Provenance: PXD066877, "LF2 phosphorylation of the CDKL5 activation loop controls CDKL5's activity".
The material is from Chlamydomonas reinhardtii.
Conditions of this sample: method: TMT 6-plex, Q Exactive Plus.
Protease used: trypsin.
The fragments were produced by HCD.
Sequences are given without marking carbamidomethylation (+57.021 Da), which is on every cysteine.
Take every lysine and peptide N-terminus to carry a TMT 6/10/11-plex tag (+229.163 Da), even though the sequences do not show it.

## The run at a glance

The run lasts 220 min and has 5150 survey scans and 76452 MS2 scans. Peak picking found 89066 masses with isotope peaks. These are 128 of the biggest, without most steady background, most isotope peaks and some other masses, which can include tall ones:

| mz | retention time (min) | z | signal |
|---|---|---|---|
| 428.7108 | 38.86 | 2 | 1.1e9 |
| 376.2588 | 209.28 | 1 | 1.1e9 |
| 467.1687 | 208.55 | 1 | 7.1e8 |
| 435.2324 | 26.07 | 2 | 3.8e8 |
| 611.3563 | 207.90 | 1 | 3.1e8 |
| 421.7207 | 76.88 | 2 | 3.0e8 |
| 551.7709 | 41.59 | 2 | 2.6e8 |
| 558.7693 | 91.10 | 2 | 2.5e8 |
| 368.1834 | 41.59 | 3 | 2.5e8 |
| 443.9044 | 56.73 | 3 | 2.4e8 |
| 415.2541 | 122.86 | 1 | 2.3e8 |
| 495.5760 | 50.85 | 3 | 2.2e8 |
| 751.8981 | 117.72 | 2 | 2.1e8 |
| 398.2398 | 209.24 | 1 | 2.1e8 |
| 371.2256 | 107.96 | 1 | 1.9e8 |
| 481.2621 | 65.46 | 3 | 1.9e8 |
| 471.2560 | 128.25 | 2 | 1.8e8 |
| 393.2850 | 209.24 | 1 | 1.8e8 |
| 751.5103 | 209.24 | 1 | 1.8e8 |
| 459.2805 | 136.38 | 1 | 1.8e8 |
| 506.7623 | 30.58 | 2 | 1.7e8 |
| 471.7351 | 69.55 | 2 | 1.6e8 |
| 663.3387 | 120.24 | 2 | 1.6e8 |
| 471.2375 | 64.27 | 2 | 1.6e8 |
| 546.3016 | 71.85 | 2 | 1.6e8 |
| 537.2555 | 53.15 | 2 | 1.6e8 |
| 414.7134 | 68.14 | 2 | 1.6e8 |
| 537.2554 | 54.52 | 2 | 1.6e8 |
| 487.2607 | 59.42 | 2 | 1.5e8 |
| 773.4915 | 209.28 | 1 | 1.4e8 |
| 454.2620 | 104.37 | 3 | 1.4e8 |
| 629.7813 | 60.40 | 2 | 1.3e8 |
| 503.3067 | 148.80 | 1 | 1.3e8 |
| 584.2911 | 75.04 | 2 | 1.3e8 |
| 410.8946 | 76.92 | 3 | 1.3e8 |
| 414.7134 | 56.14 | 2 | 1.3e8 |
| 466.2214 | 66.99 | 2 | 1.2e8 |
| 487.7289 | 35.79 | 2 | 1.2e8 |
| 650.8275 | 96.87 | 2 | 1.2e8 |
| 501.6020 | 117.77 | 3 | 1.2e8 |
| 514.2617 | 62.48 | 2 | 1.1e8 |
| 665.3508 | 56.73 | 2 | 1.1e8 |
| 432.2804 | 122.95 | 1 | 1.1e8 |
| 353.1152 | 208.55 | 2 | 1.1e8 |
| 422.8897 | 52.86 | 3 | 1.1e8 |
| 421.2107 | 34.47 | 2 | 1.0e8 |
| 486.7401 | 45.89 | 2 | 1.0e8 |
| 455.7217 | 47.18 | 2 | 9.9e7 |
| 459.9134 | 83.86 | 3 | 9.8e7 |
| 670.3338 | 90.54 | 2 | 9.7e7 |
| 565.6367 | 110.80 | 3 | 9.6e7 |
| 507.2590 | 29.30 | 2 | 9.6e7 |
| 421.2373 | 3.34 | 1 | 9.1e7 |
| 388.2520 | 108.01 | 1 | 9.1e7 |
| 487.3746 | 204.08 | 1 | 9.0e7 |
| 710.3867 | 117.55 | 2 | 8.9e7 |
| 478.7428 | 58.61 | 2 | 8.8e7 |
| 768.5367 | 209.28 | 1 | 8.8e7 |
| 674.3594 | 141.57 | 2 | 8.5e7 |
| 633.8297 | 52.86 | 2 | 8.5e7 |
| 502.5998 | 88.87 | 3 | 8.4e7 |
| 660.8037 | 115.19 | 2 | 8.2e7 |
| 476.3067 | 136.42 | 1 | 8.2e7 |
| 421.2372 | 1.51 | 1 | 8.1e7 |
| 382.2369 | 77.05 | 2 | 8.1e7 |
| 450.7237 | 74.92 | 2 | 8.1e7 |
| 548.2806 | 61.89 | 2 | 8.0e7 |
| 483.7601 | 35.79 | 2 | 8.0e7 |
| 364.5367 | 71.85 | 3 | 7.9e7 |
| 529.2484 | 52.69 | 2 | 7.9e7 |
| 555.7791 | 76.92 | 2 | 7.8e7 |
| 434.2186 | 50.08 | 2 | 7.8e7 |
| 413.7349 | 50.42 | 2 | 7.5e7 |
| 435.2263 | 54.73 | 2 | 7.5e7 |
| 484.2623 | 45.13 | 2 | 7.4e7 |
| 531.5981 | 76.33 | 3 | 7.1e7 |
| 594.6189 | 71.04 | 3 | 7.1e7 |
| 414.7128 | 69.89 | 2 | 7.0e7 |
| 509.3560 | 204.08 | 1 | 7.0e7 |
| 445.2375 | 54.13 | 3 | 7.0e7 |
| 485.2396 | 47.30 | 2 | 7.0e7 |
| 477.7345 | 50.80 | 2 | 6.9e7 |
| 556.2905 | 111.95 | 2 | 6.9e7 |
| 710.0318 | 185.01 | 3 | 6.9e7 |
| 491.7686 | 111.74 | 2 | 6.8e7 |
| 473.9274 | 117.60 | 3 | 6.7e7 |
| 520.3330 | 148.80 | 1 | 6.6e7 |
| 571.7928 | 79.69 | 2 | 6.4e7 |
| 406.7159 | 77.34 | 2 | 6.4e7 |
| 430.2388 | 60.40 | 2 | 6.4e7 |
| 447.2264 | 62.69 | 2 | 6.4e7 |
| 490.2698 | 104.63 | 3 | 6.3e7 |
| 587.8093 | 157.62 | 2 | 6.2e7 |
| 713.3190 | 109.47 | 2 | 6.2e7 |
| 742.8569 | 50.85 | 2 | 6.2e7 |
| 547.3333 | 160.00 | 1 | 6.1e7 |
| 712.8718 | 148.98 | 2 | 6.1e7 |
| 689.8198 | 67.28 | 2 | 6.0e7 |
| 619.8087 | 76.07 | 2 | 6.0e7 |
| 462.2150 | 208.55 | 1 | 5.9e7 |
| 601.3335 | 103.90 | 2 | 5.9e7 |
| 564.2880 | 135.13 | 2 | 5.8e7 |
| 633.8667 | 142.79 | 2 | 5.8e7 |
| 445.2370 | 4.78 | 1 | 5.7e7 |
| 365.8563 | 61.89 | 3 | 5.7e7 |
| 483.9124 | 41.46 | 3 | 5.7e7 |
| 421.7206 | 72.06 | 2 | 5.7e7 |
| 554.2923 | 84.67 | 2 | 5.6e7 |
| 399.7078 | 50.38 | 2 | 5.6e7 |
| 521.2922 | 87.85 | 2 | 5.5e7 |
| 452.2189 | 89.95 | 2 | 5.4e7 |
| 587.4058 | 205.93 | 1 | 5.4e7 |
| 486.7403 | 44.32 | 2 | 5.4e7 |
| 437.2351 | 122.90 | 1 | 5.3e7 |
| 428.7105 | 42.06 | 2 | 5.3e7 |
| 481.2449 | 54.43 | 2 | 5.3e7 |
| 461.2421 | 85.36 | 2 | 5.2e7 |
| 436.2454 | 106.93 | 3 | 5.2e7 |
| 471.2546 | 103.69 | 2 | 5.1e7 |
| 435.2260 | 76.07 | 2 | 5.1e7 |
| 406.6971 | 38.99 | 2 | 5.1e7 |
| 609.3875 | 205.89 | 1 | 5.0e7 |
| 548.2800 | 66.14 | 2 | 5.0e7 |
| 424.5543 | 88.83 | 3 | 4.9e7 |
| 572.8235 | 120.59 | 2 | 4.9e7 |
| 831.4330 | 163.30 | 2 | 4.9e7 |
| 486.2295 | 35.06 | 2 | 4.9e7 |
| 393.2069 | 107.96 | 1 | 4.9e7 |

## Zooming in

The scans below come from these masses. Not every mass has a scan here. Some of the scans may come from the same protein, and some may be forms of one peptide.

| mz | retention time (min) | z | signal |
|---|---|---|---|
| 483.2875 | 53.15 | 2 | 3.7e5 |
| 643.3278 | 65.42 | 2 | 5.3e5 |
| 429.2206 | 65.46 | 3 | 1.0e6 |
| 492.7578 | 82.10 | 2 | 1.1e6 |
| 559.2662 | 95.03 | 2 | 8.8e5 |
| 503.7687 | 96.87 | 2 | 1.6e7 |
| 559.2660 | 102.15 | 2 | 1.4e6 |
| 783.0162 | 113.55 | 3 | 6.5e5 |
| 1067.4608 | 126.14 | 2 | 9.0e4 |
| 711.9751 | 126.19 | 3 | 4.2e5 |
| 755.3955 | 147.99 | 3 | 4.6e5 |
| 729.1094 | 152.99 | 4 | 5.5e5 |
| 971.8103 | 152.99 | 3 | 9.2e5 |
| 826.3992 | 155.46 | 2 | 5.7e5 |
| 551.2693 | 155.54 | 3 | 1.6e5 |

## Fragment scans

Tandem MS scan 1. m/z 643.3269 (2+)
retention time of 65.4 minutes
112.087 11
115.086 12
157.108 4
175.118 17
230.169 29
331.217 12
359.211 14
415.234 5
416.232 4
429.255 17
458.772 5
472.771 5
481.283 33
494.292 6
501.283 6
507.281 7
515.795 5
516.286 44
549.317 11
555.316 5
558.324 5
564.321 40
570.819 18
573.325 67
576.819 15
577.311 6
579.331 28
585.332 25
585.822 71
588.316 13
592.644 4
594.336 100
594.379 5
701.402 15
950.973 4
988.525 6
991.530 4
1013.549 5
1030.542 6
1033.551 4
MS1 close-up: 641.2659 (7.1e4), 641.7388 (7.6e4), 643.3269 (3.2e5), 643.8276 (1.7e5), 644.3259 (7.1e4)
Best hit: EGATLRSS(+79.97)R
Probability: 85%
Not ruled out: EGATLRS(+79.97)SR (15%)
Protein: Protein kinase domain-containing protein (CHLRE_10g434500v5, A0A2K3DA31)
Peaks accounted for (best match):
  112.087 Imm-R-NH3
  157.108 y1-H2O+
  175.118 y1+
  230.169 tag ion
  331.217 a1+
  359.211 b1+
  415.234 y8-H3PO4++
  416.232 b2+
  429.255 b6++
  472.771 b7++
  507.281 b8-H3PO4++
  588.316 b4+
  594.336 prec-H3PO4++
  701.402 b5+
  1013.549 b8-H3PO4+

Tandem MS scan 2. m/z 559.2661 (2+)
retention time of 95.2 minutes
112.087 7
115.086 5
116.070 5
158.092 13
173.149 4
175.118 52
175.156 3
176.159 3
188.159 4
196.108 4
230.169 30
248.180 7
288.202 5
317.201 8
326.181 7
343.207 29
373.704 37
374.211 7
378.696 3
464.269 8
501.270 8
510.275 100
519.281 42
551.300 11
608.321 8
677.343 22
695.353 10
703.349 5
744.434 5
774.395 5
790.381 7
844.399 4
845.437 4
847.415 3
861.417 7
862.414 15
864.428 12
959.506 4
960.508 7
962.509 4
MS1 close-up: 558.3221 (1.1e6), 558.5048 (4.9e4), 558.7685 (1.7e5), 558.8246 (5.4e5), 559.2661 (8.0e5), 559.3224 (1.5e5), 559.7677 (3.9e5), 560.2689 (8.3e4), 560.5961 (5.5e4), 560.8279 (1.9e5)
Best hit: SFSGS(+79.97)PAR
Probability: 99%
Protein: Protein kinase domain-containing protein (CHLRE_10g434500v5, A0A2K3DA31)
Peaks accounted for:
  112.087 Imm-R-NH3
  158.092 y1-NH3+
  175.118 y1+
  230.169 tag ion
  317.201 b1+
  326.181 y3-NH3+
  343.207 y3+
  464.269 b2+
  510.275 prec-H3PO4++
  551.300 b3+
  608.321 b4+
  677.343 b5-H3PO4+
  703.349 y7-H3PO4+
  774.395 b6-H3PO4+
  845.437 b7-H3PO4+

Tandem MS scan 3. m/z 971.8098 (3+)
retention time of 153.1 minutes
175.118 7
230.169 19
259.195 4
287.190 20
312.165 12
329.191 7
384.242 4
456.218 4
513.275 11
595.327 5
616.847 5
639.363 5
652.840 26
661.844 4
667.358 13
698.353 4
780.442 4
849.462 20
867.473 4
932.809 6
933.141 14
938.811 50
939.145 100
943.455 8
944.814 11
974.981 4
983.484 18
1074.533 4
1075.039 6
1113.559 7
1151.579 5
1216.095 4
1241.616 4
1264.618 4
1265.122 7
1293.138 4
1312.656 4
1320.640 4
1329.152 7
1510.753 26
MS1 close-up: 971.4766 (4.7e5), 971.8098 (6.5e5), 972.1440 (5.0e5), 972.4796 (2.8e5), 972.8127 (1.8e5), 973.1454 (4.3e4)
Best hit: GPPGELS(+79.97)PSRDPTAQGLSSAGQPSPGR at M+1
Probability: 95%
Protein: Protein kinase domain-containing protein (CHLRE_10g434500v5, A0A2K3DA31)
Peaks accounted for:
  175.118 y1+
  230.169 tag ion
  259.195 a1+
  287.190 b1+
  312.165 y3-NH3+
  329.191 y3+
  384.242 b2+
  456.218 PSRD internal
  513.275 y5+
  595.327 b10-H3PO4++
  639.363 a5+
  652.840 b11-H3PO4++
  667.358 b5+
  698.353 y7+
  780.442 b6+
  849.462 b7-H3PO4+
  938.811 prec-H3PO4+++
  939.145 prec-H3PO4+++ iso1
  943.455 y10+
  974.981 y20-NH3++
  983.484 y20++
  1074.533 y22-H3PO4++
  1075.039 y22-H3PO4++ iso1
  1113.559 y12+
  1151.579 b22-H3PO4++
  1216.095 y25-H3PO4++
  1241.616 y13+
  1264.618 y26-H3PO4++
  1265.122 y26-H3PO4++ iso1
  1312.656 y14+
  1510.753 y16+

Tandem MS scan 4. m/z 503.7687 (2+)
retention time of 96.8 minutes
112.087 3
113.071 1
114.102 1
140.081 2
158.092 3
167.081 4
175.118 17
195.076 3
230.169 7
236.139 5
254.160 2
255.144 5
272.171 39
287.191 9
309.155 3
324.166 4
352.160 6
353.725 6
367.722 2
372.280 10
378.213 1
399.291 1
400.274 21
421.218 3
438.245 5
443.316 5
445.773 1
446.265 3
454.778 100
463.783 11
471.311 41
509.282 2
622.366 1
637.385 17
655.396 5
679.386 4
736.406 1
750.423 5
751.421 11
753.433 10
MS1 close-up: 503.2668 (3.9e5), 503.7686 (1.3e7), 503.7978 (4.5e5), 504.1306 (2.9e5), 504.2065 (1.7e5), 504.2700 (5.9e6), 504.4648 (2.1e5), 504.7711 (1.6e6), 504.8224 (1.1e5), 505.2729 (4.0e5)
Best hit: GIAPS(+79.97)PR
Probability: 75%
Not ruled out: something unlisted (25%)
Protein: Protein kinase domain-containing protein (CHLRE_10g434500v5, A0A2K3DA31), if the peptide is right
Peaks accounted for:
  112.087 Imm-R-NH3
  158.092 y1-NH3+
  175.118 y1+
  230.169 tag ion
  254.160 y2-H2O+
  255.144 y2-NH3+
  272.171 y2+
  287.191 b1+
  352.160 y6-NH3++
  372.280 a2+
  400.274 b2+
  438.245 y4-H3PO4+
  443.316 a3+
  454.778 prec-H3PO4++
  471.311 b3+
  509.282 y5-H3PO4+
  622.366 y6-H3PO4+
  637.385 b5-H3PO4+

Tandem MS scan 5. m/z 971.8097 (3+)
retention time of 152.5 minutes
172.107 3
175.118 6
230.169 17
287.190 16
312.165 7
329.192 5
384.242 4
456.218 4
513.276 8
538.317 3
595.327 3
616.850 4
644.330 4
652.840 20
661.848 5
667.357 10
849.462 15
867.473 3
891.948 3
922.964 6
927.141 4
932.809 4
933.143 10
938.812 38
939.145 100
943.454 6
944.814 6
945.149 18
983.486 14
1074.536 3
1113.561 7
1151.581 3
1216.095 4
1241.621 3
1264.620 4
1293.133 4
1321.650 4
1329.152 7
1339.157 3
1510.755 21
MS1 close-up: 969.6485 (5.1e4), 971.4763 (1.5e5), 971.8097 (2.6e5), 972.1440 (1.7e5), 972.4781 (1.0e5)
Best hit: GPPGELS(+79.97)PSRDPTAQGLSSAGQPSPGR at M+1
Probability: 95%
Not ruled out: GPPGELSPS(+79.97)RDPTAQGLSSAGQPSPGR at M+1 (5%)
Protein: Protein kinase domain-containing protein (CHLRE_10g434500v5, A0A2K3DA31)
Peaks accounted for (best match):
  175.118 y1+
  230.169 tag ion
  287.190 b1+
  312.165 y3-NH3+
  329.192 y3+
  384.242 b2+
  456.218 PSRD internal
  513.276 y5+
  538.317 b4+
  595.327 b10-H3PO4++
  652.840 b11-H3PO4++
  667.357 b5+
  849.462 b7-H3PO4+
  938.812 prec-H3PO4+++
  939.145 prec-H3PO4+++ iso1
  943.454 y10+
  983.486 y20++
  1074.536 y22-H3PO4++
  1113.561 y12+
  1151.581 b22-H3PO4++
  1216.095 y25-H3PO4++
  1241.621 y13+
  1264.620 y26-H3PO4++
  1510.755 y16+

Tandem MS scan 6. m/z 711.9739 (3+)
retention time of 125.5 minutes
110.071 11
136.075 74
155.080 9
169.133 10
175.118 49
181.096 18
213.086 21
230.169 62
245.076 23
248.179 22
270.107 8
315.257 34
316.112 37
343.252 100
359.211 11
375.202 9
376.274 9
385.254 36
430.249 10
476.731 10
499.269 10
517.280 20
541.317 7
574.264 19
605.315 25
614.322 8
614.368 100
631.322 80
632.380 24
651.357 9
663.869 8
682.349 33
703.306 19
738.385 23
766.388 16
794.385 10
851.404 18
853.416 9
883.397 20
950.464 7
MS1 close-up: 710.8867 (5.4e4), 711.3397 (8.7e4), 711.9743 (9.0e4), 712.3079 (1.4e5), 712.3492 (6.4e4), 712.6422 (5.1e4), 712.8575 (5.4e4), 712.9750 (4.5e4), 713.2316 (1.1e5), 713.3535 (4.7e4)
Best hit: EASNYGGGGPDSGGM(+15.99)S(+79.97)PLR
Probability: 70%
Not ruled out: EASNYGGGGPDS(+79.97)GGM(+15.99)SPLR (20%)
Protein: Protein kinase domain-containing protein (CHLRE_10g434500v5, A0A2K3DA31)
Peaks accounted for (best match):
  136.075 Imm-Y
  175.118 y1+
  230.169 tag ion
  270.107 GPD internal
  359.211 b1+
  385.254 y3+
  430.249 b2+
  499.269 b3-H2O+
  517.280 b3+
  631.322 b4+
  703.306 y15-H3PO4++
  766.388 a5+
  794.385 b5+
  851.404 b6+

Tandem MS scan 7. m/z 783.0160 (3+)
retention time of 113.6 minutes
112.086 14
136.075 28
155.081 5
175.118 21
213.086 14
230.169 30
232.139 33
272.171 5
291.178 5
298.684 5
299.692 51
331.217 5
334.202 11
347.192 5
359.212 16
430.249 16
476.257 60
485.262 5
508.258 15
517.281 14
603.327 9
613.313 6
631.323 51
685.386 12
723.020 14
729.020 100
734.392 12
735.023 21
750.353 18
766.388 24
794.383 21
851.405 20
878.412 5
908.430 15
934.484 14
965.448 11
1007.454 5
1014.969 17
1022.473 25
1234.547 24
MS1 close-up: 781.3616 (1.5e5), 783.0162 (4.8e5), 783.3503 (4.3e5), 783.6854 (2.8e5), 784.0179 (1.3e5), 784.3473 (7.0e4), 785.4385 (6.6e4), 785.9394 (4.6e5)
Best hit: EASNYGGGGPDSGGM(+15.99)S(+79.97)PLRGR
Probability: 98%
Protein: Protein kinase domain-containing protein (CHLRE_10g434500v5, A0A2K3DA31)
Peaks accounted for:
  112.086 Imm-R-NH3
  136.075 Imm-Y
  155.081 GP internal
  175.118 y1+
  213.086 PD internal
  230.169 tag ion
  232.139 y2+
  291.178 y5-NH3++
  299.692 y5++
  331.217 a1+
  334.202 y6-H3PO4++
  359.212 b1+
  430.249 b2+
  508.258 y10-H3PO4++
  517.281 b3+
  603.327 a4+
  613.313 b4-H2O+
  631.323 b4+
  750.353 prec-H3PO4+++
  766.388 a5+
  794.383 b5+
  851.405 b6+
  908.430 b7+
  965.448 b8+
  1022.473 b9+
  1234.547 b11+

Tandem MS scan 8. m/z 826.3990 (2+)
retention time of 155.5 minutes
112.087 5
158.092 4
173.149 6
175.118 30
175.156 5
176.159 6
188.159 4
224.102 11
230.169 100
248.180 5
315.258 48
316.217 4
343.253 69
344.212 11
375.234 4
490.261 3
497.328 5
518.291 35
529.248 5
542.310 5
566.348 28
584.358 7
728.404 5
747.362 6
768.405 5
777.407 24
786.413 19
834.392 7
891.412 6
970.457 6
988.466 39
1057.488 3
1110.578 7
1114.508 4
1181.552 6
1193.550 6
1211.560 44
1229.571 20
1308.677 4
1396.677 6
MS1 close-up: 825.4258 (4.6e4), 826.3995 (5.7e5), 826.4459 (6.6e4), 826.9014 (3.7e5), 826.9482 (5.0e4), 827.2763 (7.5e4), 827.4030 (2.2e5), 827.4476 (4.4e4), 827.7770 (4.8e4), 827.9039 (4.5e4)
Best hit: LPGS(+79.97)PGSGGDTLER
Probability: 99%
Protein: Protein kinase domain-containing protein (CHLRE_10g434500v5, A0A2K3DA31)
Peaks accounted for:
  112.087 Imm-R-NH3
  158.092 y1-NH3+
  175.118 y1+
  230.169 tag ion
  315.258 a1+
  343.253 b1+
  497.328 b3+
  518.291 y4+
  529.248 y11-H3PO4++
  566.348 b4-H3PO4+
  747.362 y7+
  777.407 prec-H3PO4++
  834.392 y8+
  891.412 y9+
  970.457 y10-H2O+
  988.466 y10+
  1057.488 y11-H3PO4+
  1114.508 y12-H3PO4+
  1211.560 y13-H3PO4+

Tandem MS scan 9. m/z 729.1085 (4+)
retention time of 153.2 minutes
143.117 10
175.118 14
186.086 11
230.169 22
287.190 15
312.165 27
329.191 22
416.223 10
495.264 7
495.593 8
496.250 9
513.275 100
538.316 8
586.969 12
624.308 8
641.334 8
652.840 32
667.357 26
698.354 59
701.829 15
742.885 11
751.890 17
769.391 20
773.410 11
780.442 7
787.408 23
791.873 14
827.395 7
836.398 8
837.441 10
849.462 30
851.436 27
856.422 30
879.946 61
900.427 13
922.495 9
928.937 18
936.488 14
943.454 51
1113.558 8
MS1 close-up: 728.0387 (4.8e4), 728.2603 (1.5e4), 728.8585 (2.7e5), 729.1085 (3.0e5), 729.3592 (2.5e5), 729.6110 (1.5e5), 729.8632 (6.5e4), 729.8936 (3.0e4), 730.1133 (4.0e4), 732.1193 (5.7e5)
Best hit: GPPGELS(+79.97)PSRDPTAQGLSSAGQPSPGR at M+1
Probability: 90%
Not ruled out: GPPGELSPS(+79.97)RDPTAQGLSSAGQPSPGR at M+1 (5%)
Protein: Protein kinase domain-containing protein (CHLRE_10g434500v5, A0A2K3DA31)
Peaks accounted for (best match):
  175.118 y1+
  186.086 QG internal
  230.169 tag ion
  287.190 b1+
  312.165 y3-NH3+
  329.191 y3+
  416.223 y4+
  495.264 y5-H2O+
  496.250 y5-NH3+
  513.275 y5+
  538.316 b4+
  624.308 y6-NH3+
  641.334 y6+
  652.840 b11-H3PO4++
  667.357 b5+
  698.354 y7+
  701.829 b11++
  751.890 b13-H3PO4++
  769.391 y8+
  780.442 b6+
  787.408 b14-H3PO4++
  791.873 b13-H2O++
  827.395 b14-H2O++
  836.398 b14++
  849.462 b7-H3PO4+
  851.436 b15-H3PO4++
  856.422 y9+
  879.946 b16-H3PO4++
  900.427 b15++
  928.937 b16++
  936.488 b17-H3PO4++
  943.454 y10+
  1113.558 y12+

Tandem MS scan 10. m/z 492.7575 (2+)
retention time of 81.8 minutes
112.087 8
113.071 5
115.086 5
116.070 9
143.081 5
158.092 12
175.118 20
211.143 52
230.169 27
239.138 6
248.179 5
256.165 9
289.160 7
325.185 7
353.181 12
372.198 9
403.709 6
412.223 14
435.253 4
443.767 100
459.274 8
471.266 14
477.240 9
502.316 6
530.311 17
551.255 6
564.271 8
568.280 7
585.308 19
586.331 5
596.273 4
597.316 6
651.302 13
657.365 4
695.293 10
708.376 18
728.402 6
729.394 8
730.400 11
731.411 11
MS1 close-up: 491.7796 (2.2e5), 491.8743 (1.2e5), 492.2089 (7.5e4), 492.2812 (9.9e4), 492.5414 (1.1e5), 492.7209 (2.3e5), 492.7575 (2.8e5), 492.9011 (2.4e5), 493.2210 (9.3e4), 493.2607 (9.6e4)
Best hit: ATGALS(+79.97)R
Probability: 75%
Not ruled out: something unlisted (25%)
Protein: Protein kinase domain-containing protein (CHLRE_10g434500v5, A0A2K3DA31), if the peptide is right
Peaks accounted for:
  112.087 Imm-R-NH3
  158.092 y1-NH3+
  175.118 y1+
  230.169 tag ion
  443.767 prec-H3PO4++
  459.274 b3+
  502.316 a4+
  530.311 b4+
  586.331 y6-H3PO4+

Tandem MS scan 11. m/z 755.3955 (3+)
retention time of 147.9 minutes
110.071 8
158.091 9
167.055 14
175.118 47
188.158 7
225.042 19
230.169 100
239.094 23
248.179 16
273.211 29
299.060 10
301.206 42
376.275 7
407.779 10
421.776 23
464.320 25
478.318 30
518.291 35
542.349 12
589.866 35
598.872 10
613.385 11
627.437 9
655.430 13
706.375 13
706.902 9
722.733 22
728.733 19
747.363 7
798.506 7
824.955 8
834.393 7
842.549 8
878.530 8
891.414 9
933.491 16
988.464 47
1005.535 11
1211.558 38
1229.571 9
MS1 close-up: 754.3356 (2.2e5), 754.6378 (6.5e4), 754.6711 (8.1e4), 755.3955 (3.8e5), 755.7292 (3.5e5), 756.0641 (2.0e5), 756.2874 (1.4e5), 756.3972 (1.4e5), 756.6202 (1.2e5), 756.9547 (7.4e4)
Compared with scan 8, the neutral mass is about 612.38 Da heavier. Shared peaks include that scan's y1+, y4+, y7+, y8+, y9+ and y10+.
Best hit: APSKLPGS(+79.97)PGSGGDTLER
Probability: 99%
Protein: Protein kinase domain-containing protein (CHLRE_10g434500v5, A0A2K3DA31)
Peaks accounted for:
  158.091 y1-NH3+
  175.118 y1+
  230.169 tag ion
  273.211 a1+
  301.206 b1+
  421.776 b4++
  478.318 b5++
  518.291 y4+
  542.349 PSK internal
  589.866 b8-H3PO4++
  655.430 PSKL internal
  722.733 prec-H3PO4+++
  747.363 y7+
  824.955 b14-H3PO4++
  834.393 y8+
  842.549 b4+
  891.414 y9+
  933.491 y17-H3PO4++
  988.464 y10+
  1211.558 y13-H3PO4+

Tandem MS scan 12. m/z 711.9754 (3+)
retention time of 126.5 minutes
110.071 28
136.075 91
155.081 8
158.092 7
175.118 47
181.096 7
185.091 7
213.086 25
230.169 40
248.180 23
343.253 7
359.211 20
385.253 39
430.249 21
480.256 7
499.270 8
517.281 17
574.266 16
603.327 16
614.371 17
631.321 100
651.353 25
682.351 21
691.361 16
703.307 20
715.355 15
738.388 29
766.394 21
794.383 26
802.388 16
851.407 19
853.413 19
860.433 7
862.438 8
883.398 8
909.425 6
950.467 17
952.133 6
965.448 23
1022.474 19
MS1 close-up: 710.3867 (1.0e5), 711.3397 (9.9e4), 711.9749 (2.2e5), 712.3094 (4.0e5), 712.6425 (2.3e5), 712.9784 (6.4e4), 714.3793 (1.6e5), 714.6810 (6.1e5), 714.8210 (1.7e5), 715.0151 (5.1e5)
Against scan 7, this peptide measures about 213.12 Da lighter. Recurring here: that scan's b2+, b3+, b4+, b5+, b6+, b8+, b9+ and y1+.
Best hit: EASNYGGGGPDSGGM(+15.99)S(+79.97)PLR
Probability: 95%
Protein: Protein kinase domain-containing protein (CHLRE_10g434500v5, A0A2K3DA31)
Peaks accounted for:
  136.075 Imm-Y
  155.081 GP internal
  158.092 y1-NH3+
  175.118 y1+
  185.091 PD-CO internal
  213.086 PD internal
  230.169 tag ion
  359.211 b1+
  385.253 y3+
  430.249 b2+
  499.270 b3-H2O+
  517.281 b3+
  603.327 a4+
  631.321 b4+
  703.307 y15-H3PO4++
  715.355 y7-H3PO4+
  766.394 a5+
  794.383 b5+
  802.388 y8-H3PO4+
  851.407 b6+
  965.448 b8+
  1022.474 b9+

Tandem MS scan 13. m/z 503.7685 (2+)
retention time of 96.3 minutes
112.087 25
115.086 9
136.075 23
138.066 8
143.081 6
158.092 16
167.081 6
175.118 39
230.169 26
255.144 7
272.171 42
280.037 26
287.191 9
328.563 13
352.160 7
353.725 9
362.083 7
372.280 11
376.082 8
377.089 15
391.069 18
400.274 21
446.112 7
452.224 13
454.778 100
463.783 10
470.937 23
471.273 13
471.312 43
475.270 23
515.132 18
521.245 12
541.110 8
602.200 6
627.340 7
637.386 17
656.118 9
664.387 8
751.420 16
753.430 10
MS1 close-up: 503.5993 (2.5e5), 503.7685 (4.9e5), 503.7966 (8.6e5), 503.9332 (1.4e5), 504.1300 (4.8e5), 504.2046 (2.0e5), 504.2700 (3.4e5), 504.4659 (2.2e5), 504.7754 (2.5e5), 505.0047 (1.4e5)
Best hit: GIAPS(+79.97)PR
Probability: 60%
Not ruled out: something unlisted (40%)
Protein: Protein kinase domain-containing protein (CHLRE_10g434500v5, A0A2K3DA31), if the peptide is right
Peaks accounted for:
  112.087 Imm-R-NH3
  158.092 y1-NH3+
  175.118 y1+
  230.169 tag ion
  255.144 y2-NH3+
  272.171 y2+
  287.191 b1+
  352.160 y6-NH3++
  372.280 a2+
  400.274 b2+
  454.778 prec-H3PO4++
  471.312 b3+
  637.386 b5-H3PO4+

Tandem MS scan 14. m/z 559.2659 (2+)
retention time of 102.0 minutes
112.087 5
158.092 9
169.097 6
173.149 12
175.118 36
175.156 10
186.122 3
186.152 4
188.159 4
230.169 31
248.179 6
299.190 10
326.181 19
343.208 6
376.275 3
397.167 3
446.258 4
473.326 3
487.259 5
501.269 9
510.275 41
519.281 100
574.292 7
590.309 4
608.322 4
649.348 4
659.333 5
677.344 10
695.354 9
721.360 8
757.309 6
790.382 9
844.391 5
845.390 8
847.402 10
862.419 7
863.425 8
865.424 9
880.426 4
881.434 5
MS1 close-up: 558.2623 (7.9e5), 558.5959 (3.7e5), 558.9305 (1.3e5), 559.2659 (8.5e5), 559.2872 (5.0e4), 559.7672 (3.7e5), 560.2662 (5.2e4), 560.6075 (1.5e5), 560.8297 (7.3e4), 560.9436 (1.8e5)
Best hit: S(+79.97)FSGSPAR
Probability: 99%
Protein: Protein kinase domain-containing protein (CHLRE_10g434500v5, A0A2K3DA31)
Peaks accounted for:
  112.087 Imm-R-NH3
  158.092 y1-NH3+
  175.118 y1+
  230.169 tag ion
  326.181 y3-NH3+
  343.208 y3+
  397.167 b1+
  446.258 b2-H3PO4+
  487.259 y5+
  510.275 prec-H3PO4++
  574.292 y6+
  590.309 b4-H3PO4+
  677.344 b5-H3PO4+
  721.360 y7+
  757.309 b5-H2O+

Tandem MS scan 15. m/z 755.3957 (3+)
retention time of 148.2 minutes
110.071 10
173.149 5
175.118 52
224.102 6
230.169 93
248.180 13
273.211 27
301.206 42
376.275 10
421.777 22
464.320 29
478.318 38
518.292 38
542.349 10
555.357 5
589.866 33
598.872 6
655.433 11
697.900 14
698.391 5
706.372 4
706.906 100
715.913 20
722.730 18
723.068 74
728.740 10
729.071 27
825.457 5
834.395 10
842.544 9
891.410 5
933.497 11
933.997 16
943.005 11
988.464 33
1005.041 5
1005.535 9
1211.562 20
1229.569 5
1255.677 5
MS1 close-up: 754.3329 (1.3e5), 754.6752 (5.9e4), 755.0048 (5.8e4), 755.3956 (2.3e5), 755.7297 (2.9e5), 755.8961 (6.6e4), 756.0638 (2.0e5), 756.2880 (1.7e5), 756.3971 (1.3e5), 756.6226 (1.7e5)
The same precursor as scan 11 and at about the same time. The peaks in common include scan 11's b4+, b4++, b5++, y1+, y4+, y8+, y9+ and y10+.
Best hit: APSKLPGS(+79.97)PGSGGDTLER
Probability: 99%
Protein: Protein kinase domain-containing protein (CHLRE_10g434500v5, A0A2K3DA31)
Peaks accounted for:
  175.118 y1+
  230.169 tag ion
  273.211 a1+
  301.206 b1+
  421.777 b4++
  478.318 b5++
  518.292 y4+
  542.349 PSK internal
  555.357 b7++
  589.866 b8-H3PO4++
  655.433 PSKL internal
  722.730 prec-H3PO4+++
  834.395 y8+
  842.544 b4+
  891.410 y9+
  933.497 y17-H3PO4++
  933.997 y17-H3PO4++ iso1
  988.464 y10+
  1211.562 y13-H3PO4+

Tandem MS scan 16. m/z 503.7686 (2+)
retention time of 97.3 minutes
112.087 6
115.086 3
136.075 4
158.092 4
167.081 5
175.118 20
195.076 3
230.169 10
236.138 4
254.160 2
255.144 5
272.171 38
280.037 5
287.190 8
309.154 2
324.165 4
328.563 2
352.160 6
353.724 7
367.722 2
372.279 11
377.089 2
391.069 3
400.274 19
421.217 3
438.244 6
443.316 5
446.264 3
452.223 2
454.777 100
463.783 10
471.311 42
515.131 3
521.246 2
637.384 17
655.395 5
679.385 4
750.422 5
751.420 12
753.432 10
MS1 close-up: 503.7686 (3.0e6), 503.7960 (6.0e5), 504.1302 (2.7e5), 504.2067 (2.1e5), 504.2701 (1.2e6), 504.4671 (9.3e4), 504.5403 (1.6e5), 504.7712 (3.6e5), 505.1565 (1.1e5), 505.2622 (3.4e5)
Best hit: GIAPS(+79.97)PR
Probability: 65%
Not ruled out: something unlisted (35%)
Protein: Protein kinase domain-containing protein (CHLRE_10g434500v5, A0A2K3DA31), if the peptide is right
Peaks accounted for:
  112.087 Imm-R-NH3
  158.092 y1-NH3+
  175.118 y1+
  230.169 tag ion
  254.160 y2-H2O+
  255.144 y2-NH3+
  272.171 y2+
  287.190 b1+
  352.160 y6-NH3++
  372.279 a2+
  400.274 b2+
  438.244 y4-H3PO4+
  443.316 a3+
  454.777 prec-H3PO4++
  471.311 b3+
  637.384 b5-H3PO4+

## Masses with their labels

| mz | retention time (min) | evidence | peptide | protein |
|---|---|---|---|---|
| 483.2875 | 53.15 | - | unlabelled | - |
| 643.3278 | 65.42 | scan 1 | EGATLRSS(+79.97)R (site uncertain) | Protein kinase domain-containing protein (A0A2K3DA31) |
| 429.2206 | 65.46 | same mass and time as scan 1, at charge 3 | EGATLRSS(+79.97)R (site uncertain) | Protein kinase domain-containing protein (A0A2K3DA31) |
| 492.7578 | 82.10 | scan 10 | ATGALS(+79.97)R (uncertain) | Protein kinase domain-containing protein (A0A2K3DA31), if the peptide is right |
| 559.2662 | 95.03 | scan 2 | SFSGS(+79.97)PAR | Protein kinase domain-containing protein (A0A2K3DA31) |
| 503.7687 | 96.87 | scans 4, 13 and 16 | GIAPS(+79.97)PR (uncertain) | Protein kinase domain-containing protein (A0A2K3DA31), if the peptide is right |
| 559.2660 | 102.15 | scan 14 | S(+79.97)FSGSPAR | Protein kinase domain-containing protein (A0A2K3DA31) |
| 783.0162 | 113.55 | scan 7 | EASNYGGGGPDSGGM(+15.99)S(+79.97)PLRGR | Protein kinase domain-containing protein (A0A2K3DA31) |
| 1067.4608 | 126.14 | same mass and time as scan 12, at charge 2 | EASNYGGGGPDSGGM(+15.99)S(+79.97)PLR | Protein kinase domain-containing protein (A0A2K3DA31) |
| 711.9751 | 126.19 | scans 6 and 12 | EASNYGGGGPDSGGM(+15.99)S(+79.97)PLR | Protein kinase domain-containing protein (A0A2K3DA31) |
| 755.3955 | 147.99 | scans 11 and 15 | APSKLPGS(+79.97)PGSGGDTLER | Protein kinase domain-containing protein (A0A2K3DA31) |
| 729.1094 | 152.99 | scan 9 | GPPGELS(+79.97)PSRDPTAQGLSSAGQPSPGR at M+1 (site uncertain) | Protein kinase domain-containing protein (A0A2K3DA31) |
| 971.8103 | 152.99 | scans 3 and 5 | GPPGELS(+79.97)PSRDPTAQGLSSAGQPSPGR at M+1 | Protein kinase domain-containing protein (A0A2K3DA31) |
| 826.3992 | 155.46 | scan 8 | LPGS(+79.97)PGSGGDTLER | Protein kinase domain-containing protein (A0A2K3DA31) |
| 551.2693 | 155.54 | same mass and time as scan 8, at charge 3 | LPGS(+79.97)PGSGGDTLER | Protein kinase domain-containing protein (A0A2K3DA31) |

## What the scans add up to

- Scans 1, 2, 3, 5, 6, 7, 8, 9, 11, 12, 14 and 15: 7 peptides of Protein kinase domain-containing protein (CHLRE_10g434500v5, A0A2K3DA31). These scans cover residues 45-53, 117-143, 659-679, 701-708 and 779-796 of its 1334 residues. Scans 4, 10, 13 and 16 may belong here too.